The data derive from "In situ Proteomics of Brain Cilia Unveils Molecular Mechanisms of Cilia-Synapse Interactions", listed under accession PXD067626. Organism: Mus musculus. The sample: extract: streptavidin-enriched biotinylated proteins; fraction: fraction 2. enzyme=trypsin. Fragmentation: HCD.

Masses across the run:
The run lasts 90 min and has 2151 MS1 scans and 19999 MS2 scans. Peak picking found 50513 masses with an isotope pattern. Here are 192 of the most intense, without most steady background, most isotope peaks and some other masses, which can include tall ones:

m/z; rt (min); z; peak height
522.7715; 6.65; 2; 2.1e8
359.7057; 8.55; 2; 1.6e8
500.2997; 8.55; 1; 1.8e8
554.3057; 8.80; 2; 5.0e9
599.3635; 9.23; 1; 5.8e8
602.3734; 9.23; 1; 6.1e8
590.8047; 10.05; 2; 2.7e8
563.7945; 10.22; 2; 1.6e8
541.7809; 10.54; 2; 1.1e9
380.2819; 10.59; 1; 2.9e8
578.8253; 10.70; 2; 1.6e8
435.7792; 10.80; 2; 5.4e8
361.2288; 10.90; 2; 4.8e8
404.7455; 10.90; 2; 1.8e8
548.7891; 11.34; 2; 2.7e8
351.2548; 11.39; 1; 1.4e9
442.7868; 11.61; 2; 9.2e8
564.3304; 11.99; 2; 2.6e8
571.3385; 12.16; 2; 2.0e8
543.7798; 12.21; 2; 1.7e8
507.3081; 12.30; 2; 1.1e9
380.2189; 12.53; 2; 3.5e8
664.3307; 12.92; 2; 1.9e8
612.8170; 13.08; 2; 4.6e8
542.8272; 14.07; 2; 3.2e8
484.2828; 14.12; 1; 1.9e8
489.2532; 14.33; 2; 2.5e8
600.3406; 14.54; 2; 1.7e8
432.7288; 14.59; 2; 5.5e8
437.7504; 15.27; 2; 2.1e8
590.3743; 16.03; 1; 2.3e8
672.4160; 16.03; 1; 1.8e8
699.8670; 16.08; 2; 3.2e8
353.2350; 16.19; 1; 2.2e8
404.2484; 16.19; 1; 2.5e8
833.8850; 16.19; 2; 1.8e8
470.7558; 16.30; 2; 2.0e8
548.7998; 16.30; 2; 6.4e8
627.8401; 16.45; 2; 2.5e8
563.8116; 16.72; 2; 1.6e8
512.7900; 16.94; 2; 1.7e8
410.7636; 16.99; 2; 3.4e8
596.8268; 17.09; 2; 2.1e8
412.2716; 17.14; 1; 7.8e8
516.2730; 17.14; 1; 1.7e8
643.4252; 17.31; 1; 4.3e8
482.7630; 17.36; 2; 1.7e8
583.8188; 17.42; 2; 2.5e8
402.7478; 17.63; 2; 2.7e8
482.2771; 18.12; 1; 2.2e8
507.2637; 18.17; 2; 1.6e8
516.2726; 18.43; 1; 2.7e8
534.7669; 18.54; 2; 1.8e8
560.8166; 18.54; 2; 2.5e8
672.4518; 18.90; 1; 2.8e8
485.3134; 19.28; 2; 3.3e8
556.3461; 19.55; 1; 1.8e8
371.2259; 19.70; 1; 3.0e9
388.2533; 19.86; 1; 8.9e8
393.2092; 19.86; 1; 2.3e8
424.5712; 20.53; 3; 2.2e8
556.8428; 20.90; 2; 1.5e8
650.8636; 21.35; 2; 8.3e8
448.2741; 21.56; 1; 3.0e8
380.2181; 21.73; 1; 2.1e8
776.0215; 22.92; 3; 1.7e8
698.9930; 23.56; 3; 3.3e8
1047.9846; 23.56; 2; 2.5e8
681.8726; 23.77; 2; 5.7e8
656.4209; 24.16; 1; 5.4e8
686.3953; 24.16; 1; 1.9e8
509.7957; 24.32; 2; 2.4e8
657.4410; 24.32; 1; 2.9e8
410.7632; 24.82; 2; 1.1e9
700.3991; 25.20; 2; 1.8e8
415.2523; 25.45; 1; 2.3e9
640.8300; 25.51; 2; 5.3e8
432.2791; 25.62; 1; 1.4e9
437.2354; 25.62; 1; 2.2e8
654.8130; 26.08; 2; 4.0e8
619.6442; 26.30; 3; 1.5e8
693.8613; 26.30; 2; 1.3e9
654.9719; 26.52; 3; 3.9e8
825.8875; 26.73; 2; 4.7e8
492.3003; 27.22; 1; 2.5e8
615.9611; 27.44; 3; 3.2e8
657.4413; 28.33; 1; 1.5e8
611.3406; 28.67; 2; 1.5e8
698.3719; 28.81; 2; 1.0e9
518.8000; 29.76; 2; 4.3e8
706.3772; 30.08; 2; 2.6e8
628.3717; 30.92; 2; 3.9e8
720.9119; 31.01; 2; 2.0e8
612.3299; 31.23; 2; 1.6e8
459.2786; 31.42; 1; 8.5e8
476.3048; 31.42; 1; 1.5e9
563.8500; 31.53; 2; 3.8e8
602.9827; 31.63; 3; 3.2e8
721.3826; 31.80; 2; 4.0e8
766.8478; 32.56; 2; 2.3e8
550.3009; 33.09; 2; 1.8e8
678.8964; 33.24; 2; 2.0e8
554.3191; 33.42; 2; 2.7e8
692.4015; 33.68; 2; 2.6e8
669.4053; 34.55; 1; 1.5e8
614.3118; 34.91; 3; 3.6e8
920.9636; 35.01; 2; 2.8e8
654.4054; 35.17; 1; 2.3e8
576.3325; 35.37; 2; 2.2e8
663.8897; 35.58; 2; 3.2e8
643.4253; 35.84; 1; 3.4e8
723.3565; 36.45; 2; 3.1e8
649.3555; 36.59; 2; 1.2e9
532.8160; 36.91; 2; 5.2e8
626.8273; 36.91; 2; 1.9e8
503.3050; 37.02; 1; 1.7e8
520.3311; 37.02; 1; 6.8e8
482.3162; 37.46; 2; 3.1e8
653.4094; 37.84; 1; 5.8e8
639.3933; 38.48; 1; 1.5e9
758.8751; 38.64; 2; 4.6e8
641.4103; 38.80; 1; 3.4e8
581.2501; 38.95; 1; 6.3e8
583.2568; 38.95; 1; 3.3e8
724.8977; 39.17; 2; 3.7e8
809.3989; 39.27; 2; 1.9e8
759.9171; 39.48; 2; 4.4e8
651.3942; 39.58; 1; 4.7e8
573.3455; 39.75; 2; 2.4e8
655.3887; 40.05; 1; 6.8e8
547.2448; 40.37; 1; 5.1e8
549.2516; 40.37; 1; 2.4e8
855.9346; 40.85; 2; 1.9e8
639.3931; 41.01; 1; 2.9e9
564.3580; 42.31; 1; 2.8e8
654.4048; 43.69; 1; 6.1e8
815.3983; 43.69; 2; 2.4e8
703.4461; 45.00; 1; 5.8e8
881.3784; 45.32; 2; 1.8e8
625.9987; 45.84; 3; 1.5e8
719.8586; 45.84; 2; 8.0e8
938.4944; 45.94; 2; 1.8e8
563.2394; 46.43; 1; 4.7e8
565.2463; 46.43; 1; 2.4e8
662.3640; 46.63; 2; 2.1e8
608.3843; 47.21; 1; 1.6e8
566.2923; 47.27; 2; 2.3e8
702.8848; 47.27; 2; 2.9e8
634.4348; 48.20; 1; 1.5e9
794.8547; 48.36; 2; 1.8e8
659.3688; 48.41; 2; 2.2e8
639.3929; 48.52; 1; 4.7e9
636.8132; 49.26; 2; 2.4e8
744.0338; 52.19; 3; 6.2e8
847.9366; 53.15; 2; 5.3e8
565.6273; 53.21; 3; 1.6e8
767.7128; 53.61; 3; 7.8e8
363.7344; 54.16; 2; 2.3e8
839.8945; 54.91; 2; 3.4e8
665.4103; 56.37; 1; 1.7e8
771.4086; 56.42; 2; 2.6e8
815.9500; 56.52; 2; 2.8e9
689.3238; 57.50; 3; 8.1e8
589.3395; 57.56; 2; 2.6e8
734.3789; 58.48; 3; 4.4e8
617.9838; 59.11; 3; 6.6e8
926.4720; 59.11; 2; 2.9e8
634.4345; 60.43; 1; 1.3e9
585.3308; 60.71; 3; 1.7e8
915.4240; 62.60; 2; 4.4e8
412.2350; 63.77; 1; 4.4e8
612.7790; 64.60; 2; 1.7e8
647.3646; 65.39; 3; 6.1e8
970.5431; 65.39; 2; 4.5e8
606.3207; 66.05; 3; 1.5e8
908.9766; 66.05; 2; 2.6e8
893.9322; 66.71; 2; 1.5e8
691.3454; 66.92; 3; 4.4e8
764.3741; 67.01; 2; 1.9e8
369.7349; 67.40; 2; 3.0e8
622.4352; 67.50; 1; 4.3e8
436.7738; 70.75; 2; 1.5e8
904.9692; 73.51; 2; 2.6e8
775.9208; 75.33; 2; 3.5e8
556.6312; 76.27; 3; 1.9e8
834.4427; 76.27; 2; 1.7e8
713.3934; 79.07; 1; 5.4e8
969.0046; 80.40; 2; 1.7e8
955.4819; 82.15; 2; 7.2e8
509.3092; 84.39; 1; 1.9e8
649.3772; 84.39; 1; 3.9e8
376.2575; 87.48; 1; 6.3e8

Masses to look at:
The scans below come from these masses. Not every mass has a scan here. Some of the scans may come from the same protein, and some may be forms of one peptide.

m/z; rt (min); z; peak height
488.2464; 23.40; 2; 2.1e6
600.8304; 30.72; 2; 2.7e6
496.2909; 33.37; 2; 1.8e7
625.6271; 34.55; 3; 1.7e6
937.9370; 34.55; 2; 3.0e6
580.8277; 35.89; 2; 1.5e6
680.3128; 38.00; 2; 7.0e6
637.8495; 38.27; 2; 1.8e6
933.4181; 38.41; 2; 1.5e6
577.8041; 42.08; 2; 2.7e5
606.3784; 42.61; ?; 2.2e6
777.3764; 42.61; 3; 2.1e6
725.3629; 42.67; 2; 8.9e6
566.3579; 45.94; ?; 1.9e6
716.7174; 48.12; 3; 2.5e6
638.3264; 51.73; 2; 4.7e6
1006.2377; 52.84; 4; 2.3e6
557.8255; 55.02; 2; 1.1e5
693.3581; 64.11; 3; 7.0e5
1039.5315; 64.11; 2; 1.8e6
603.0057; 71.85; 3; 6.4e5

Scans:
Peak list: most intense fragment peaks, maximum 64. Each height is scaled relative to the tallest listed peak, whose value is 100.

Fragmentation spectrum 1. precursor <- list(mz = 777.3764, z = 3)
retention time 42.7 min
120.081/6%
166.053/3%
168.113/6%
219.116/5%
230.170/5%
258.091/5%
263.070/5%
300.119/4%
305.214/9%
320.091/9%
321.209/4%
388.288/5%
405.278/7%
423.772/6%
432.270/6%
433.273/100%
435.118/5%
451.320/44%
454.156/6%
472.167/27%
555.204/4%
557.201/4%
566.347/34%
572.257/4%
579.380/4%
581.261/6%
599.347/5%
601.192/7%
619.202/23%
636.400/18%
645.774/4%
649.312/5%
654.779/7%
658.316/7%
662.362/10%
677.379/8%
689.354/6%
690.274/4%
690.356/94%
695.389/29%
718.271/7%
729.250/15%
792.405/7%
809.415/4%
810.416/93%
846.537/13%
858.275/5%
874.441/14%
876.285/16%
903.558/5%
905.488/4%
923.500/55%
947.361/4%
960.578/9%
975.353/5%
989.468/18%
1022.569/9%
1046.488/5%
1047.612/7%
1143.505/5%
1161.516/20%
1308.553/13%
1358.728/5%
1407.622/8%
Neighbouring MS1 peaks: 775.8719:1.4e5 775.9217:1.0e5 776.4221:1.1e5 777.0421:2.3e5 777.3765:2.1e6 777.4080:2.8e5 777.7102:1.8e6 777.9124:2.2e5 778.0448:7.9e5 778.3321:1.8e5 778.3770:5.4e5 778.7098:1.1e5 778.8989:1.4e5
Candidates:
  [TMTpro]-QPC[Carbamidomethyl]PSDGDM[Oxidation]VIDEDK[TMTpro]	99%
From: PC4 and SFRS1-interacting protein (Psip1, Q99JF8)
Assigned peaks: 258.09 = internal PC[Carbamidomethyl]; 263.07 = internal DM[Oxidation]; 300.12 = internal PSD; 305.21 = cleaved tag; 320.09 = internal GDM[Oxidation]; 405.28 = a1; 433.27 = b1; 435.12 = internal DGDM[Oxidation]; 451.32 = y1; 472.17 = internal PSDGD; 557.20 = internal PC[Carbamidomethyl]PSD; 566.35 = y2; 619.20 = internal PSDGDM[Oxidation]; 662.36 = a3; 677.38 = y3-H2O; 690.36 = b3; 695.39 = y3; 792.41 = y4-H2O; 810.42 = y4; 874.44 = b5; 905.49 = y5-H2O; 923.50 = y5; 989.47 = b6; 1022.57 = y6; 1046.49 = b7; 1143.51 = b8-H2O; 1161.52 = b8; 1308.55 = b9; 1407.62 = b10

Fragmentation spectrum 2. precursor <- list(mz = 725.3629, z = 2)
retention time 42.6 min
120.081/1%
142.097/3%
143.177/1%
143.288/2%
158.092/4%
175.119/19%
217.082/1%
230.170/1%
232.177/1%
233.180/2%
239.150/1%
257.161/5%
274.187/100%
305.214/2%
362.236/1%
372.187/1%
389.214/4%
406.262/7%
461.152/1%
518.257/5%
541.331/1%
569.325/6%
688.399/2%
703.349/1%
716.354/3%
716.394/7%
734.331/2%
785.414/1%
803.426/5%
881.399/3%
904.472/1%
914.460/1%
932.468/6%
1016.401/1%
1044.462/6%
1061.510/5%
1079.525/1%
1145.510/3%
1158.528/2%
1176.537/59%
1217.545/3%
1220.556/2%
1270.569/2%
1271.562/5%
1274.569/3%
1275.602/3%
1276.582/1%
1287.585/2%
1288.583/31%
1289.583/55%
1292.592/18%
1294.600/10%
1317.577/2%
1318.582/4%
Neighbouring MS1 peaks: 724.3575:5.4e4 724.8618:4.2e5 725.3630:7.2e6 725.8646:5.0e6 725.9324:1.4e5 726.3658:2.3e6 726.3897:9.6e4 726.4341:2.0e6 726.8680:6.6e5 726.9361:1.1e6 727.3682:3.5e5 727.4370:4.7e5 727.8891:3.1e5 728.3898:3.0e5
Candidates:
  [TMTpro]-TYFSEEDVR	99%
From: NLR family member X1 (Nlrx1, Q3TL44)
Assigned peaks: 120.08 = immonium F; 158.09 = y1-NH3; 175.12 = y1; 217.08 = internal SE; 257.16 = y2-NH3; 274.19 = y2; 305.21 = cleaved tag; 372.19 = y3-NH3; 389.21 = y3; 406.26 = b1; 461.15 = internal SEED; 518.26 = y4; 541.33 = a2; 569.33 = b2; 688.40 = a3; 716.35 = parent-H2O²⁺; 716.39 = b3; 734.33 = y6; 785.41 = b4-H2O; 803.43 = b4; 881.40 = y7; 904.47 = a5; 914.46 = b5-H2O; 932.47 = b5; 1044.46 = y8; 1061.51 = b6; 1158.53 = b7-H2O; 1176.54 = b7; 1275.60 = b8

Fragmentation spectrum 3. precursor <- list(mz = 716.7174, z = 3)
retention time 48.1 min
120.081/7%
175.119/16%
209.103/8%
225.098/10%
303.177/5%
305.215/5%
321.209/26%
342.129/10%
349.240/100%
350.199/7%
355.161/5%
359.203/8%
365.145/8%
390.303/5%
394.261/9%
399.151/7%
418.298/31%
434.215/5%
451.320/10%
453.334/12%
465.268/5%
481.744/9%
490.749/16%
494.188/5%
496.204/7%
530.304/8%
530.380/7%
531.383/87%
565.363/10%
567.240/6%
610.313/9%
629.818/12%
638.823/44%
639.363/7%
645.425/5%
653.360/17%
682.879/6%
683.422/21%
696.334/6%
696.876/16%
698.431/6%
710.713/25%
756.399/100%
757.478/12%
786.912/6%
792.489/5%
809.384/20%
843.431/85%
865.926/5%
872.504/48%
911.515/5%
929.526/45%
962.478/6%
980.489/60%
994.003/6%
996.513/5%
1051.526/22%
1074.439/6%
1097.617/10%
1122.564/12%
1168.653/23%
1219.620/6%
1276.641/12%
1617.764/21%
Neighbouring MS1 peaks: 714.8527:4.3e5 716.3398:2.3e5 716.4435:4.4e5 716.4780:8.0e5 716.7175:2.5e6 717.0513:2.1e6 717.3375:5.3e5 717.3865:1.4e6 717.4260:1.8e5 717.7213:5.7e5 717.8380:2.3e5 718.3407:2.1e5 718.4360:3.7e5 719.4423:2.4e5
Candidates:
  [TMTpro]-LIPEDGPAAHSPEQVQR	99%
From: 2-oxoglutarate dehydrogenase-like, mitochondrial (Ogdhl, E9Q7L0)
Assigned peaks: 175.12 = y1; 209.10 = internal AH; 225.10 = internal HS; 303.18 = y2; 305.22 = cleaved tag; 342.13 = internal PED; 355.16 = internal PEQ; 390.30 = a1; 399.15 = internal PEDG; 418.30 = b1; 481.74 = y8-H2O²⁺; 490.75 = y8²⁺; 496.20 = internal PEDGP; 530.30 = y4; 531.38 = b2; 567.24 = internal PEDGPA; 610.31 = y11²⁺; 629.82 = y12-H2O²⁺; 638.82 = y12²⁺; 653.36 = b10²⁺; 696.33 = y13²⁺; 696.88 = b11²⁺; 710.71 = parent-H2O³⁺; 756.40 = y6; 757.48 = b4; 809.38 = y15²⁺; 843.43 = y7; 865.93 = y16²⁺; 872.50 = b5; 911.52 = b6-H2O; 929.53 = b6; 962.48 = y8-H2O; 980.49 = y8; 1051.53 = y9; 1097.62 = b8; 1122.56 = y10; 1168.65 = b9; 1219.62 = y11; 1276.64 = y12; 1617.76 = y15

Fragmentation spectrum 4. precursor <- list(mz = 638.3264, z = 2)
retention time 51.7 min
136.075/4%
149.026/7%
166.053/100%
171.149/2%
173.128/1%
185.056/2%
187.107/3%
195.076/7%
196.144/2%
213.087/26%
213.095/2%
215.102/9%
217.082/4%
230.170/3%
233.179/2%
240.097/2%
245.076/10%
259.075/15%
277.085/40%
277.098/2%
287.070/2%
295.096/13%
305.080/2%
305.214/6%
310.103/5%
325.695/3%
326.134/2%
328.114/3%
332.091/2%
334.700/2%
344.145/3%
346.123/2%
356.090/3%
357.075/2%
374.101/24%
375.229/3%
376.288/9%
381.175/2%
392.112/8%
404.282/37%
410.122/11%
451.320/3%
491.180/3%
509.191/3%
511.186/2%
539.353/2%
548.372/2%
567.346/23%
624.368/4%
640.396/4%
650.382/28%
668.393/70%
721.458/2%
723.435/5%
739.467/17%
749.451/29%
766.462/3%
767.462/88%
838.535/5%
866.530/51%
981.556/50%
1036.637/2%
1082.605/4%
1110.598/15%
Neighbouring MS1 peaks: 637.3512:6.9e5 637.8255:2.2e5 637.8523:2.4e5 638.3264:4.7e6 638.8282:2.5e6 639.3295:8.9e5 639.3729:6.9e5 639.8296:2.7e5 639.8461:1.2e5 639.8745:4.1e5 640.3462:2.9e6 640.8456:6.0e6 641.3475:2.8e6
Candidates:
  [TMTpro]-VYTVVDEM[Oxidation]	99%
From: AP-2 complex subunit sigma (Ap2s1, P62743)
Assigned peaks: 136.08 = immonium Y; 166.05 = y1; 187.11 = internal VD-CO; 215.10 = internal VD; 217.08 = internal DE-CO; 245.08 = internal DE; 277.09 = y2-H2O; 295.10 = y2; 305.21 = cleaved tag; 326.13 = internal VDE-H2O; 344.15 = internal VDE; 346.12 = y3-CH4SO; 376.29 = a1; 392.11 = y3-H2O; 404.28 = b1; 410.12 = y3; 491.18 = y4-H2O; 509.19 = y4; 539.35 = a2; 567.35 = b2; 640.40 = a3; 650.38 = b3-H2O; 668.39 = b3; 739.47 = a4; 749.45 = b4-H2O; 767.46 = b4; 838.54 = a5; 866.53 = b5; 981.56 = b6; 1082.61 = a7; 1110.60 = b7

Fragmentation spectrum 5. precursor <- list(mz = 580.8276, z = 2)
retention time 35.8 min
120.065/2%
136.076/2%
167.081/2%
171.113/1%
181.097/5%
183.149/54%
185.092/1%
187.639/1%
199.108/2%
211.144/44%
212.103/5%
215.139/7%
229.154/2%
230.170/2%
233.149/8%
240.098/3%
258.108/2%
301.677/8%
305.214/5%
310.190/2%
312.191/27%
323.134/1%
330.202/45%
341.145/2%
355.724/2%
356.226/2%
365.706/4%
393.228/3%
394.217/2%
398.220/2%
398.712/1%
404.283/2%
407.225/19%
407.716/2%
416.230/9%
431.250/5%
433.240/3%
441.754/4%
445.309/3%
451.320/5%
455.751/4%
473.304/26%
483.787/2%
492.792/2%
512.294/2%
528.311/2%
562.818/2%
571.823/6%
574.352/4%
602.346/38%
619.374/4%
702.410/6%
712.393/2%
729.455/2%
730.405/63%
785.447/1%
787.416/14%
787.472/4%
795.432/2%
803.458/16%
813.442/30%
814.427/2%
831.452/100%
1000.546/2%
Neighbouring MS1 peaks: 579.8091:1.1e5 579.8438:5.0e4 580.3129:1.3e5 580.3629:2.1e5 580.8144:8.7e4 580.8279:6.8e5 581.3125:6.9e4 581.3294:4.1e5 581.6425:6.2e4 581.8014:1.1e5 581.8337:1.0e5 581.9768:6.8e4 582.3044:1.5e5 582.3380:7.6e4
Candidates:
  [TMTpro]-SSGPPTTIP	90%
From: 2-oxoglutarate dehydrogenase-like, mitochondrial (Ogdhl, E9Q7L0)
Assigned peaks: 171.11 = internal PT-CO; 181.10 = internal PT-H2O; 199.11 = internal PT; 211.14 = y2-H2O; 215.14 = internal TI; 229.15 = y2; 305.21 = cleaved tag; 312.19 = y3-H2O; 330.20 = y3; 431.25 = y4; 571.82 = parent-H2O²⁺; 702.41 = a5; 712.39 = b5-H2O; 730.41 = b5; 803.46 = a6; 813.44 = b6-H2O; 831.45 = b6

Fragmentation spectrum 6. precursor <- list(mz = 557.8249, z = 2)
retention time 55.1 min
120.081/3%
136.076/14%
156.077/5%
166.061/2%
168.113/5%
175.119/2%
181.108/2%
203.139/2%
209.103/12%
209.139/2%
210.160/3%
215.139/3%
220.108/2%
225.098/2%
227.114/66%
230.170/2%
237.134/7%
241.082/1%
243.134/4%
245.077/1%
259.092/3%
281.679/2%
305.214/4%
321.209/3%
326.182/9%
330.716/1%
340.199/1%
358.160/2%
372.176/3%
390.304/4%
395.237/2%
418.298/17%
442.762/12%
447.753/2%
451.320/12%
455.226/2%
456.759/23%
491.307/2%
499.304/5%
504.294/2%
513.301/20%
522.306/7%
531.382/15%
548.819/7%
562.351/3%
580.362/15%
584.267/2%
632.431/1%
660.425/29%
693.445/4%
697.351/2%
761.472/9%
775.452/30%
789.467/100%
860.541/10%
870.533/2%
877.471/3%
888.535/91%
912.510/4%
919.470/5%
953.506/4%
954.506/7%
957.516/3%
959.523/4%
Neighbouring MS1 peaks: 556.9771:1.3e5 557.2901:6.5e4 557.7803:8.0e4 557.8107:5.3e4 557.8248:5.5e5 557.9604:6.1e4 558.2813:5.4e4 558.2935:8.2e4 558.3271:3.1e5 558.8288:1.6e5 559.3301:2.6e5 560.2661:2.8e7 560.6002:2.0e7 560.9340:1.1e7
Candidates:
  [TMTpro]-LIEEVHA	99%
From: AP-2 complex subunit sigma (Ap2s1, P62743)
Assigned peaks: 209.10 = y2-H2O; 209.14 = internal VH-CO; 215.14 = internal IE-CO; 227.11 = y2; 237.13 = internal VH; 241.08 = internal EE-H2O; 243.13 = internal IE; 259.09 = internal EE; 305.21 = cleaved tag; 326.18 = y3; 358.16 = internal EEV; 372.18 = internal IEE; 390.30 = a1; 418.30 = b1; 455.23 = y4; 504.29 = b6-H2O²⁺; 513.30 = b6²⁺; 531.38 = b2; 548.82 = parent-H2O²⁺; 584.27 = y5; 632.43 = a3; 660.43 = b3; 697.35 = y6; 761.47 = a4; 789.47 = b4; 860.54 = a5; 870.53 = b5-H2O; 888.54 = b5

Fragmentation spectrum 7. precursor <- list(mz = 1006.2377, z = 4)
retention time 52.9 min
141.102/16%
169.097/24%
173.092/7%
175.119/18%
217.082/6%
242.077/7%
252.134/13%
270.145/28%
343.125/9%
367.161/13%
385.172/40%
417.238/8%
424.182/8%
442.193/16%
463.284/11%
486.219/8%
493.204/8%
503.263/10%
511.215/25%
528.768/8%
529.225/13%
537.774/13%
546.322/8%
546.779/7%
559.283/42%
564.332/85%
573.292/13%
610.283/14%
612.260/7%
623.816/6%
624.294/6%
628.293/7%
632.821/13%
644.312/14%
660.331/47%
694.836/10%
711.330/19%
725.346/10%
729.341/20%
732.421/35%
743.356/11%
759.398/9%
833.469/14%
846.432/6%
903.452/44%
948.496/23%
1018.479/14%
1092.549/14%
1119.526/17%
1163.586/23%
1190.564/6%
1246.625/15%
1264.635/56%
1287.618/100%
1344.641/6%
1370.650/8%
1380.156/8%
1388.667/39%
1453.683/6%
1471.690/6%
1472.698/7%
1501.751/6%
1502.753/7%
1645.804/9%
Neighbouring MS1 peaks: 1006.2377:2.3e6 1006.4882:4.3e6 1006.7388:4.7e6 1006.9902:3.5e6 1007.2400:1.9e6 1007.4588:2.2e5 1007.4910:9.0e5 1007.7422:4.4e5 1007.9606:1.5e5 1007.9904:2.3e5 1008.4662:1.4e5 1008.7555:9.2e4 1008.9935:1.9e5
Candidates:
  [TMTpro]-SATPATDGSATPATDGSVTPATDGSITPATDGSVTPATDR	99%
From: CaM kinase-like vesicle-associated protein (Camkv, Q3UHL1)
Assigned peaks: 141.10 = internal PA-CO; 169.10 = internal PA; 173.09 = internal AT; 175.12 = y1; 217.08 = internal TD; 252.13 = internal ATP-H2O; 270.15 = internal ATP; 385.17 = internal PATD; 442.19 = internal PATDG; 463.28 = b2; 529.23 = internal PATDGS; 546.32 = b3-H2O; 559.28 = y5; 564.33 = b3; 644.31 = y13²⁺; 660.33 = y6; 694.84 = y14²⁺; 732.42 = b5; 759.40 = y7; 833.47 = b6; 846.43 = y8; 903.45 = y9; 948.50 = b7; 1018.48 = y10; 1092.55 = b9; 1119.53 = y11; 1163.59 = b10; 1190.56 = y12; 1246.63 = b11-H2O; 1264.64 = b11; 1287.62 = y13; 1370.65 = y14-H2O; 1388.67 = y14; 1501.75 = y15; 1502.75 = y15+i; 1645.80 = y17

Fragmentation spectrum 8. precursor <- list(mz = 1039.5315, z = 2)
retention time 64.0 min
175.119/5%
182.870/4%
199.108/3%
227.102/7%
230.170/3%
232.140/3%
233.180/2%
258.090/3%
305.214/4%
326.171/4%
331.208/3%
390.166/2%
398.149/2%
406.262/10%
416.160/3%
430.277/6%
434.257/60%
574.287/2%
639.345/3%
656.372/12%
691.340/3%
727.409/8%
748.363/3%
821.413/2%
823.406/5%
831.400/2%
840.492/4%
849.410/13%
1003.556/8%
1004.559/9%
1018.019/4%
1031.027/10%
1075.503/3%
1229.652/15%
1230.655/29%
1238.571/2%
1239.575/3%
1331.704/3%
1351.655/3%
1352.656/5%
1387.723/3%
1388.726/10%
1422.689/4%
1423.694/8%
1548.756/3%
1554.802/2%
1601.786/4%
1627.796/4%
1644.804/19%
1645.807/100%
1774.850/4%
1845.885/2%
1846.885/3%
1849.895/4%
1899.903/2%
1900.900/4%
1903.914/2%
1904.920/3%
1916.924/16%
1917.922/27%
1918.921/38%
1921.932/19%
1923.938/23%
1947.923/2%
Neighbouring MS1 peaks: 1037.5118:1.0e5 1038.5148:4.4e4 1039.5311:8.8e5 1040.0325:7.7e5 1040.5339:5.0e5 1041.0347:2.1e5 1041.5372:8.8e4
Candidates:
  [TMTpro]-EPC[Carbamidomethyl]GTPEYLAPEVVGR	99%
From: CaM kinase-like vesicle-associated protein (Camkv, Q3UHL1)
Assigned peaks: 175.12 = y1; 232.14 = y2; 305.21 = cleaved tag; 326.17 = internal PEV; 331.21 = y3; 390.17 = internal PEY; 406.26 = a1; 416.16 = internal PC[Carbamidomethyl]GT; 430.28 = y4; 434.26 = b1; 574.29 = internal PEYLA; 639.35 = y6-NH3; 656.37 = y6; 691.34 = b3; 727.41 = y7; 748.36 = b4; 821.41 = a5; 831.40 = b5-H2O; 840.49 = y8; 849.41 = b5; 1003.56 = y9; 1004.56 = y9+i; 1075.50 = b7; 1229.65 = y11; 1238.57 = b8; 1239.58 = b8+i; 1351.66 = b9; 1387.72 = y13; 1422.69 = b10; 1644.80 = y15

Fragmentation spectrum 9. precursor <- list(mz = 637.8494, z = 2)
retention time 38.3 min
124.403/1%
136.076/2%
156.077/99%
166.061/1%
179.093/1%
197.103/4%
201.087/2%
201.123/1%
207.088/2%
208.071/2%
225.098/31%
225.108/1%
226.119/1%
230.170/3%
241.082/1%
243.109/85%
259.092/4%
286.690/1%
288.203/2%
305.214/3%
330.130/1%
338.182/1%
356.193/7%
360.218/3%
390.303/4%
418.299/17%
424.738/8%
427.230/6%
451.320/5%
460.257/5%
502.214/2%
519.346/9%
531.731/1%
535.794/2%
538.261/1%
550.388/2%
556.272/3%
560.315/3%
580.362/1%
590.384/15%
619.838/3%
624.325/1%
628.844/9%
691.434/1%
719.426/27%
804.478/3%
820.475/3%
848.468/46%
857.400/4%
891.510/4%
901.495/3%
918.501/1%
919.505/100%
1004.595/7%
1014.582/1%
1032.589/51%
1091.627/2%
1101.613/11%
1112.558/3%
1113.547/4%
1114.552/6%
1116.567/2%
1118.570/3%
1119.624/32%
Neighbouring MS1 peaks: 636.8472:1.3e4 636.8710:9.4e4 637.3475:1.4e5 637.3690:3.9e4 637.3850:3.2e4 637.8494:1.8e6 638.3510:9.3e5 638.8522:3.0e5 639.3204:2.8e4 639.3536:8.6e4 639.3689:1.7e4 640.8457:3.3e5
Candidates:
  [TMTpro]-ITAEEAISH	98%
From: CaM kinase-like vesicle-associated protein (Camkv, Q3UHL1) (or a close relative)
Assigned peaks: 156.08 = y1; 201.09 = internal AE; 201.12 = internal IS; 225.10 = y2-H2O; 241.08 = internal EE-H2O; 243.11 = y2; 259.09 = internal EE; 305.21 = cleaved tag; 330.13 = internal AEE; 338.18 = y3-H2O; 356.19 = y3; 390.30 = a1; 418.30 = b1; 427.23 = y4; 519.35 = b2; 538.26 = y5-H2O; 556.27 = y5; 590.38 = b3; 628.84 = parent-H2O²⁺; 691.43 = a4; 719.43 = b4; 820.48 = a5; 848.47 = b5; 857.40 = y8; 891.51 = a6; 901.50 = b6-H2O; 919.51 = b6; 1004.60 = a7; 1014.58 = b7-H2O; 1032.59 = b7; 1091.63 = a8; 1101.61 = b8-H2O; 1119.62 = b8

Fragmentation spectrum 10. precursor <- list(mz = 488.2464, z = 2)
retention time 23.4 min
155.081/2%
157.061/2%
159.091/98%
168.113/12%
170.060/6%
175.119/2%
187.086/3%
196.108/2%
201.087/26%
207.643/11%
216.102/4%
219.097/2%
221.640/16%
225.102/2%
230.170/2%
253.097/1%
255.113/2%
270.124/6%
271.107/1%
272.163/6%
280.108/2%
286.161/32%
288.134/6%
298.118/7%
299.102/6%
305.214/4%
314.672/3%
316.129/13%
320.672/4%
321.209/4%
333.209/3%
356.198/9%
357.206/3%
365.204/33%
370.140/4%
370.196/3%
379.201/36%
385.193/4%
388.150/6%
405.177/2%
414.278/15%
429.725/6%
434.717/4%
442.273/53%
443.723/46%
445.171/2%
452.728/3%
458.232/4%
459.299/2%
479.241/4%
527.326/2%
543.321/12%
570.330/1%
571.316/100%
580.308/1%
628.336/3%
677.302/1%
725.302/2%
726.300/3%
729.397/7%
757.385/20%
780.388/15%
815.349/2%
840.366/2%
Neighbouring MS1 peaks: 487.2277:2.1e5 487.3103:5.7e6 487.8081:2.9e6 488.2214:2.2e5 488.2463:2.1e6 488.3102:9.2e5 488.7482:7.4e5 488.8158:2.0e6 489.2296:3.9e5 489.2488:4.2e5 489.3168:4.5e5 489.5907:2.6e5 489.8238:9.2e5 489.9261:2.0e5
Candidates: none found

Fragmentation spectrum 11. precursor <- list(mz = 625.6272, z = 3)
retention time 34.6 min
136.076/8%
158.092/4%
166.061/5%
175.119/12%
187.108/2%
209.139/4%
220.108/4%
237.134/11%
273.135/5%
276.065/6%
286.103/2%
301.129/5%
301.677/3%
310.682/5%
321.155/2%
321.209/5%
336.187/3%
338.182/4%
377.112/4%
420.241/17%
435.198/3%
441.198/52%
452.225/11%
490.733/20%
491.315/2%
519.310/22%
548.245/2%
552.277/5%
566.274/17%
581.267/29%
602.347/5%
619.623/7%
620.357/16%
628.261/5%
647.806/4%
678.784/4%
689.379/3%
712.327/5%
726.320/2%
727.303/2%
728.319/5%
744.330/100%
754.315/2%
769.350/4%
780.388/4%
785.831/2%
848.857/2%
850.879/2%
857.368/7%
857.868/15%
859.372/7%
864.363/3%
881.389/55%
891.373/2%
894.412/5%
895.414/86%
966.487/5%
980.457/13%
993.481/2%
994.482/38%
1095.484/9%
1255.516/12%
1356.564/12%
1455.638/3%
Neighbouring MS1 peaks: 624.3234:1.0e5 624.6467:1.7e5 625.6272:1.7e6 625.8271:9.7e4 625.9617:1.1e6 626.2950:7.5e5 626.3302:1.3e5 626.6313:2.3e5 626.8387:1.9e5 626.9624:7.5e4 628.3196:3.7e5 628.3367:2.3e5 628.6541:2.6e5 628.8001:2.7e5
Candidates:
  [TMTpro]-DVTC[Carbamidomethyl]DVHYENYR	99%
From: Septin-5 (Septin5, Q9Z2Q6)
Assigned peaks: 136.08 = immonium Y; 158.09 = y1-NH3; 175.12 = y1; 209.14 = internal VH-CO; 237.13 = internal VH; 273.14 = internal HY-CO; 276.07 = internal C[Carbamidomethyl]D; 301.13 = internal HY; 321.16 = y2-NH3; 338.18 = y2; 377.11 = internal TC[Carbamidomethyl]D; 420.24 = b1; 435.20 = y3-NH3; 441.20 = y6²⁺; 452.23 = y3; 490.73 = y7²⁺; 491.32 = a2; 519.31 = b2; 548.25 = y8²⁺; 566.27 = b7²⁺; 581.27 = y4; 602.35 = b3-H2O; 619.62 = parent-H2O³⁺; 620.36 = b3; 628.26 = y9²⁺; 647.81 = b8²⁺; 678.78 = y10²⁺; 712.33 = b9²⁺; 726.32 = y5-H2O; 727.30 = y5-NH3; 728.32 = y11²⁺; 744.33 = y5; 769.35 = b10²⁺; 780.39 = b4; 850.88 = b11²⁺; 864.36 = y6-NH3; 881.39 = y6; 895.41 = b5; 966.49 = a6; 980.46 = y7; 994.48 = b6; 1095.48 = y8; 1255.52 = y9; 1356.56 = y10; 1455.64 = y11

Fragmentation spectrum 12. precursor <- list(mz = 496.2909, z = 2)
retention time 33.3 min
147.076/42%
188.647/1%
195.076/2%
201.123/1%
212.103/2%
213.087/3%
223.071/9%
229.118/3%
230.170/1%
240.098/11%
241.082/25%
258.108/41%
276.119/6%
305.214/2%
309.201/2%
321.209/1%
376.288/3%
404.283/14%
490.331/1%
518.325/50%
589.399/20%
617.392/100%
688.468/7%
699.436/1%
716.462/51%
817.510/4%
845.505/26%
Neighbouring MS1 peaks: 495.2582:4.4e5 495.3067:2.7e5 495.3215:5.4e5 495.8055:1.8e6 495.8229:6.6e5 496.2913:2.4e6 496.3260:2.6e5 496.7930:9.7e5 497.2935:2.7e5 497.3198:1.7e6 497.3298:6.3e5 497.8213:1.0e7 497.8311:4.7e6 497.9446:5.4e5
Candidates:
  [TMTpro]-VAAAVEQ	90%
From: Protein DOP1A (Dop1a, Q8BL99)
Assigned peaks: 147.08 = y1; 201.12 = internal VE-CO; 229.12 = internal VE; 258.11 = y2-H2O; 276.12 = y2; 305.21 = cleaved tag; 376.29 = a1; 404.28 = b1; 589.40 = a4; 617.39 = b4; 688.47 = a5; 716.46 = b5; 817.51 = a6; 845.51 = b6

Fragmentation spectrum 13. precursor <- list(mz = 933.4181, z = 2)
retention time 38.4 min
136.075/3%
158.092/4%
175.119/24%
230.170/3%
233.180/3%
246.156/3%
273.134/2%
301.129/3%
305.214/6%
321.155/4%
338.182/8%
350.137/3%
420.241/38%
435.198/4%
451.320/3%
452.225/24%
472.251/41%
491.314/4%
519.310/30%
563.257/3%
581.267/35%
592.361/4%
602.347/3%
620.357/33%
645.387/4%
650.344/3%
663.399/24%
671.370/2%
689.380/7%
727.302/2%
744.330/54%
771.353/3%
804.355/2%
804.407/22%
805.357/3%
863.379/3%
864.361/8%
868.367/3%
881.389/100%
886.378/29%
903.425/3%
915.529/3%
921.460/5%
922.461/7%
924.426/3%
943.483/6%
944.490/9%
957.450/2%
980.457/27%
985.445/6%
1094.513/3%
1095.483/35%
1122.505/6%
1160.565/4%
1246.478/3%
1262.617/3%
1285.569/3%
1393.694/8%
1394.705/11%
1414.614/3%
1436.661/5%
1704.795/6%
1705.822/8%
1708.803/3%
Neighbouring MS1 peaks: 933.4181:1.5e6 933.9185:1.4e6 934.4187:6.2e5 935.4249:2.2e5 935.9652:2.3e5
Relative to scan 11, this peptide measures about 9.04 Da lighter. Recurring here: that scan's y1, y2, y3, y4, y5, y6, y7 and y8. Moved by the same mass: that scan's b4 to 771.35, b5 to 886.38, b6 to 985.45, y9 to 1246.48.
Candidates:
  [TMTpro]-DVTC[Trioxidation]DVHYENYR	90%
From: Septin-5 (Septin5, Q9Z2Q6)
Assigned peaks: 136.08 = immonium Y; 158.09 = y1-NH3; 175.12 = y1; 273.13 = internal HY-CO; 301.13 = internal HY; 305.21 = cleaved tag; 321.16 = y2-NH3; 338.18 = y2; 420.24 = b1; 435.20 = y3-NH3; 452.23 = y3; 491.31 = a2; 519.31 = b2; 563.26 = y4-H2O; 581.27 = y4; 592.36 = a3; 602.35 = b3-H2O; 620.36 = b3; 727.30 = y5-NH3; 744.33 = y5; 771.35 = b4; 863.38 = y6-H2O; 864.36 = y6-NH3; 868.37 = b5-H2O; 881.39 = y6; 886.38 = b5; 957.45 = a6; 980.46 = y7; 985.45 = b6; 1094.51 = a7; 1095.48 = y8; 1122.51 = b7; 1246.48 = y9; 1285.57 = b8; 1414.61 = b9

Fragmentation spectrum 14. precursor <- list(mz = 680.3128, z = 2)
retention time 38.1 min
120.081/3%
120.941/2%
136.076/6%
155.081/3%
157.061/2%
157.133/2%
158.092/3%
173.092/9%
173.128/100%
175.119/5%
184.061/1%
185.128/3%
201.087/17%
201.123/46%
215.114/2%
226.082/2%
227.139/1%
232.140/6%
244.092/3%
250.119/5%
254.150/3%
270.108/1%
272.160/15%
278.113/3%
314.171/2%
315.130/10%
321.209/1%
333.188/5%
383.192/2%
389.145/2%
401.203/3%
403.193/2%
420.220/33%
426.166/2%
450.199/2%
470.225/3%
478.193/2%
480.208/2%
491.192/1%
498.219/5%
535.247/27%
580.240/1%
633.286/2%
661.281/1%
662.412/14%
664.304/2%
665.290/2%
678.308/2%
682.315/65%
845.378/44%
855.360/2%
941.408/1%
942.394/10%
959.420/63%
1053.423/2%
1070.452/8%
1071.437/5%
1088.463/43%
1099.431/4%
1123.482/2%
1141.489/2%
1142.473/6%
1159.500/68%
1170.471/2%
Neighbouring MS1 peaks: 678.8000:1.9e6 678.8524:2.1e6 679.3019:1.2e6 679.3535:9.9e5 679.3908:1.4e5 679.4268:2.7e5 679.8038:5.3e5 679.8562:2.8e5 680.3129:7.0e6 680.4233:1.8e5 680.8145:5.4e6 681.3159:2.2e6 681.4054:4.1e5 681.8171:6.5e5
Candidates: unknown

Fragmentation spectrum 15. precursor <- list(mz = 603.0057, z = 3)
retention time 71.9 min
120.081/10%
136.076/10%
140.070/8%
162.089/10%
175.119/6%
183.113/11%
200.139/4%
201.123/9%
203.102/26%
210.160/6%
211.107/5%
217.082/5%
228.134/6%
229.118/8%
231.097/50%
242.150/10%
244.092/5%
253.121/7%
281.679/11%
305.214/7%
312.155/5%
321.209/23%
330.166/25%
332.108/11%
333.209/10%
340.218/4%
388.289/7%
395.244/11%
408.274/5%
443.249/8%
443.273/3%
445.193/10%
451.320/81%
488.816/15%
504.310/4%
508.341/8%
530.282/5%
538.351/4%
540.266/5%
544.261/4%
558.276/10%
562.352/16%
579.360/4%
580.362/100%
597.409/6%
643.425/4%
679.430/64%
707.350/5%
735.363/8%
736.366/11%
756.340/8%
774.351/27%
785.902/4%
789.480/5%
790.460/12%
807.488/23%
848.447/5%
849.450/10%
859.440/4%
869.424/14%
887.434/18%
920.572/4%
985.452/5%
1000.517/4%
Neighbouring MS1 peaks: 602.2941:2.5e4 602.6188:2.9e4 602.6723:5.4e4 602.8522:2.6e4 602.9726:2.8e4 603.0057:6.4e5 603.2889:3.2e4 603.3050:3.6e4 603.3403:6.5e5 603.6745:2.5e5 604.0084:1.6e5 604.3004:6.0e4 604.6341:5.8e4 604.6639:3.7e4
Candidates:
  TEVLSEDLLQVEK[TMTpro]	99%
From: Rho GTPase-activating protein 44 (Arhgap44, Q5SSM3)
Assigned peaks: 183.11 = internal LS-H2O; 200.14 = internal QV-CO; 201.12 = internal LS; 203.10 = a2; 211.11 = internal EV-H2O; 217.08 = internal SE; 228.13 = internal QV; 229.12 = internal EV; 231.10 = b2; 242.15 = internal LQ; 281.68 = y2-H2O²⁺; 305.21 = cleaved tag; 312.16 = b3-H2O; 330.17 = b3; 332.11 = internal SED; 340.22 = y3²⁺; 395.24 = y4-H2O²⁺; 443.25 = b4; 445.19 = internal LSED; 451.32 = y1; 530.28 = b5; 562.35 = y2-H2O; 580.36 = y2; 679.43 = y3; 756.34 = b7-H2O; 774.35 = b7; 789.48 = y4-H2O; 790.46 = y4-NH3; 807.49 = y4; 859.44 = a8; 869.42 = b8-H2O; 887.43 = b8; 920.57 = y5; 1000.52 = b9

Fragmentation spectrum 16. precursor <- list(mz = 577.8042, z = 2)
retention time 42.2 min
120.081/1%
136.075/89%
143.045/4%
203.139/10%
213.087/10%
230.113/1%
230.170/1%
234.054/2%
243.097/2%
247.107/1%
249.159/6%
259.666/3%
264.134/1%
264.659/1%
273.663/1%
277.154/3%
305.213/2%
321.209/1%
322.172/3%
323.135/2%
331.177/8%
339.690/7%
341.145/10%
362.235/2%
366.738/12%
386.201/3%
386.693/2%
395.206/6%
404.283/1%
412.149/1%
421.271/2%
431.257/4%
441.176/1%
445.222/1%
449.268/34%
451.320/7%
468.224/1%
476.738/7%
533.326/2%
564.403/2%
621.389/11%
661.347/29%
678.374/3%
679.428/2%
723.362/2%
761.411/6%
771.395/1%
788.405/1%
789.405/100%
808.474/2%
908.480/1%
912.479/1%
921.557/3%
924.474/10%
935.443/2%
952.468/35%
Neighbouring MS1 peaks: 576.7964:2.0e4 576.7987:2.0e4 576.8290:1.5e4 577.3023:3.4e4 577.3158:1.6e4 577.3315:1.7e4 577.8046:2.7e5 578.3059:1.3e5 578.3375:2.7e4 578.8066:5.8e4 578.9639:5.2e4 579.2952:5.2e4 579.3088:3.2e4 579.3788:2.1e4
Candidates:
  [TMTpro]-GSPDQYLA	98%
From: Deoxyribonuclease TATDN1 (Tatdn1, Q6P8M1)
Assigned peaks: 136.08 = immonium Y; 203.14 = y2; 213.09 = internal PD; 249.16 = internal YL-CO; 277.15 = internal YL; 305.21 = cleaved tag; 341.15 = internal PDQ; 362.24 = b1; 421.27 = a2; 431.26 = b2-H2O; 449.27 = b2; 661.35 = b4; 761.41 = a5; 771.40 = b5-H2O; 789.41 = b5; 924.47 = a6; 935.44 = b6-NH3; 952.47 = b6

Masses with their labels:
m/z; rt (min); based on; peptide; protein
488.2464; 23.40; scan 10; unassigned; -
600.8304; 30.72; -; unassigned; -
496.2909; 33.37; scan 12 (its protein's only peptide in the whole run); [TMTpro]-VAAAVEQ; Dop1a (rests on one peptide)
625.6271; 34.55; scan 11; [TMTpro]-DVTC[Carbamidomethyl]DVHYENYR; Septin5
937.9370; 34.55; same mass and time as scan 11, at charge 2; [TMTpro]-DVTC[Carbamidomethyl]DVHYENYR; Septin5
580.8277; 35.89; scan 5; [TMTpro]-SSGPPTTIP; Ogdhl
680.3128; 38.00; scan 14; unassigned; -
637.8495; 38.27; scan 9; [TMTpro]-ITAEEAISH; Camkv (or a close relative)
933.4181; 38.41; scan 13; [TMTpro]-DVTC[Trioxidation]DVHYENYR; Septin5
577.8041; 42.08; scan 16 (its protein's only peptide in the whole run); [TMTpro]-GSPDQYLA; Tatdn1 (rests on one peptide)
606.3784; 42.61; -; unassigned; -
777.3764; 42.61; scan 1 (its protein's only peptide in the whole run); [TMTpro]-QPC[Carbamidomethyl]PSDGDM[Oxidation]VIDEDK[TMTpro]; Psip1 (rests on one peptide)
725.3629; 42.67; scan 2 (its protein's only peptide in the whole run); [TMTpro]-TYFSEEDVR; Nlrx1 (rests on one peptide)
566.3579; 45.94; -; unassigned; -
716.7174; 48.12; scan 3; [TMTpro]-LIPEDGPAAHSPEQVQR; Ogdhl
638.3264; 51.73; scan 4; [TMTpro]-VYTVVDEM[Oxidation]; Ap2s1
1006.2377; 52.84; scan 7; [TMTpro]-SATPATDGSATPATDGSVTPATDGSITPATDGSVTPATDR; Camkv
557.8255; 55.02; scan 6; [TMTpro]-LIEEVHA; Ap2s1
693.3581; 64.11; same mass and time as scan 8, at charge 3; [TMTpro]-EPC[Carbamidomethyl]GTPEYLAPEVVGR; Camkv
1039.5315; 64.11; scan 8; [TMTpro]-EPC[Carbamidomethyl]GTPEYLAPEVVGR; Camkv
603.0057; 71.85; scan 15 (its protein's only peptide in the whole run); TEVLSEDLLQVEK[TMTpro]; Arhgap44 (rests on one peptide)

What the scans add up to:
- Scans 3 and 5: 2 peptides of 2-oxoglutarate dehydrogenase-like, mitochondrial (Ogdhl, E9Q7L0). These scans cover residues 33-41 and 889-905 of its 1029 residues.
- Scans 4 and 6: 2 peptides of AP-2 complex subunit sigma (Ap2s1, P62743). These scans cover residues 31-37 and 110-117 of its 142 residues.
- Scans 7, 8 and 9: 3 peptides of CaM kinase-like vesicle-associated protein (Camkv, Q3UHL1). These scans cover residues 179-194, 275-283 and 396-435 of its 512 residues. 1 of the peptides could also come from a close relative.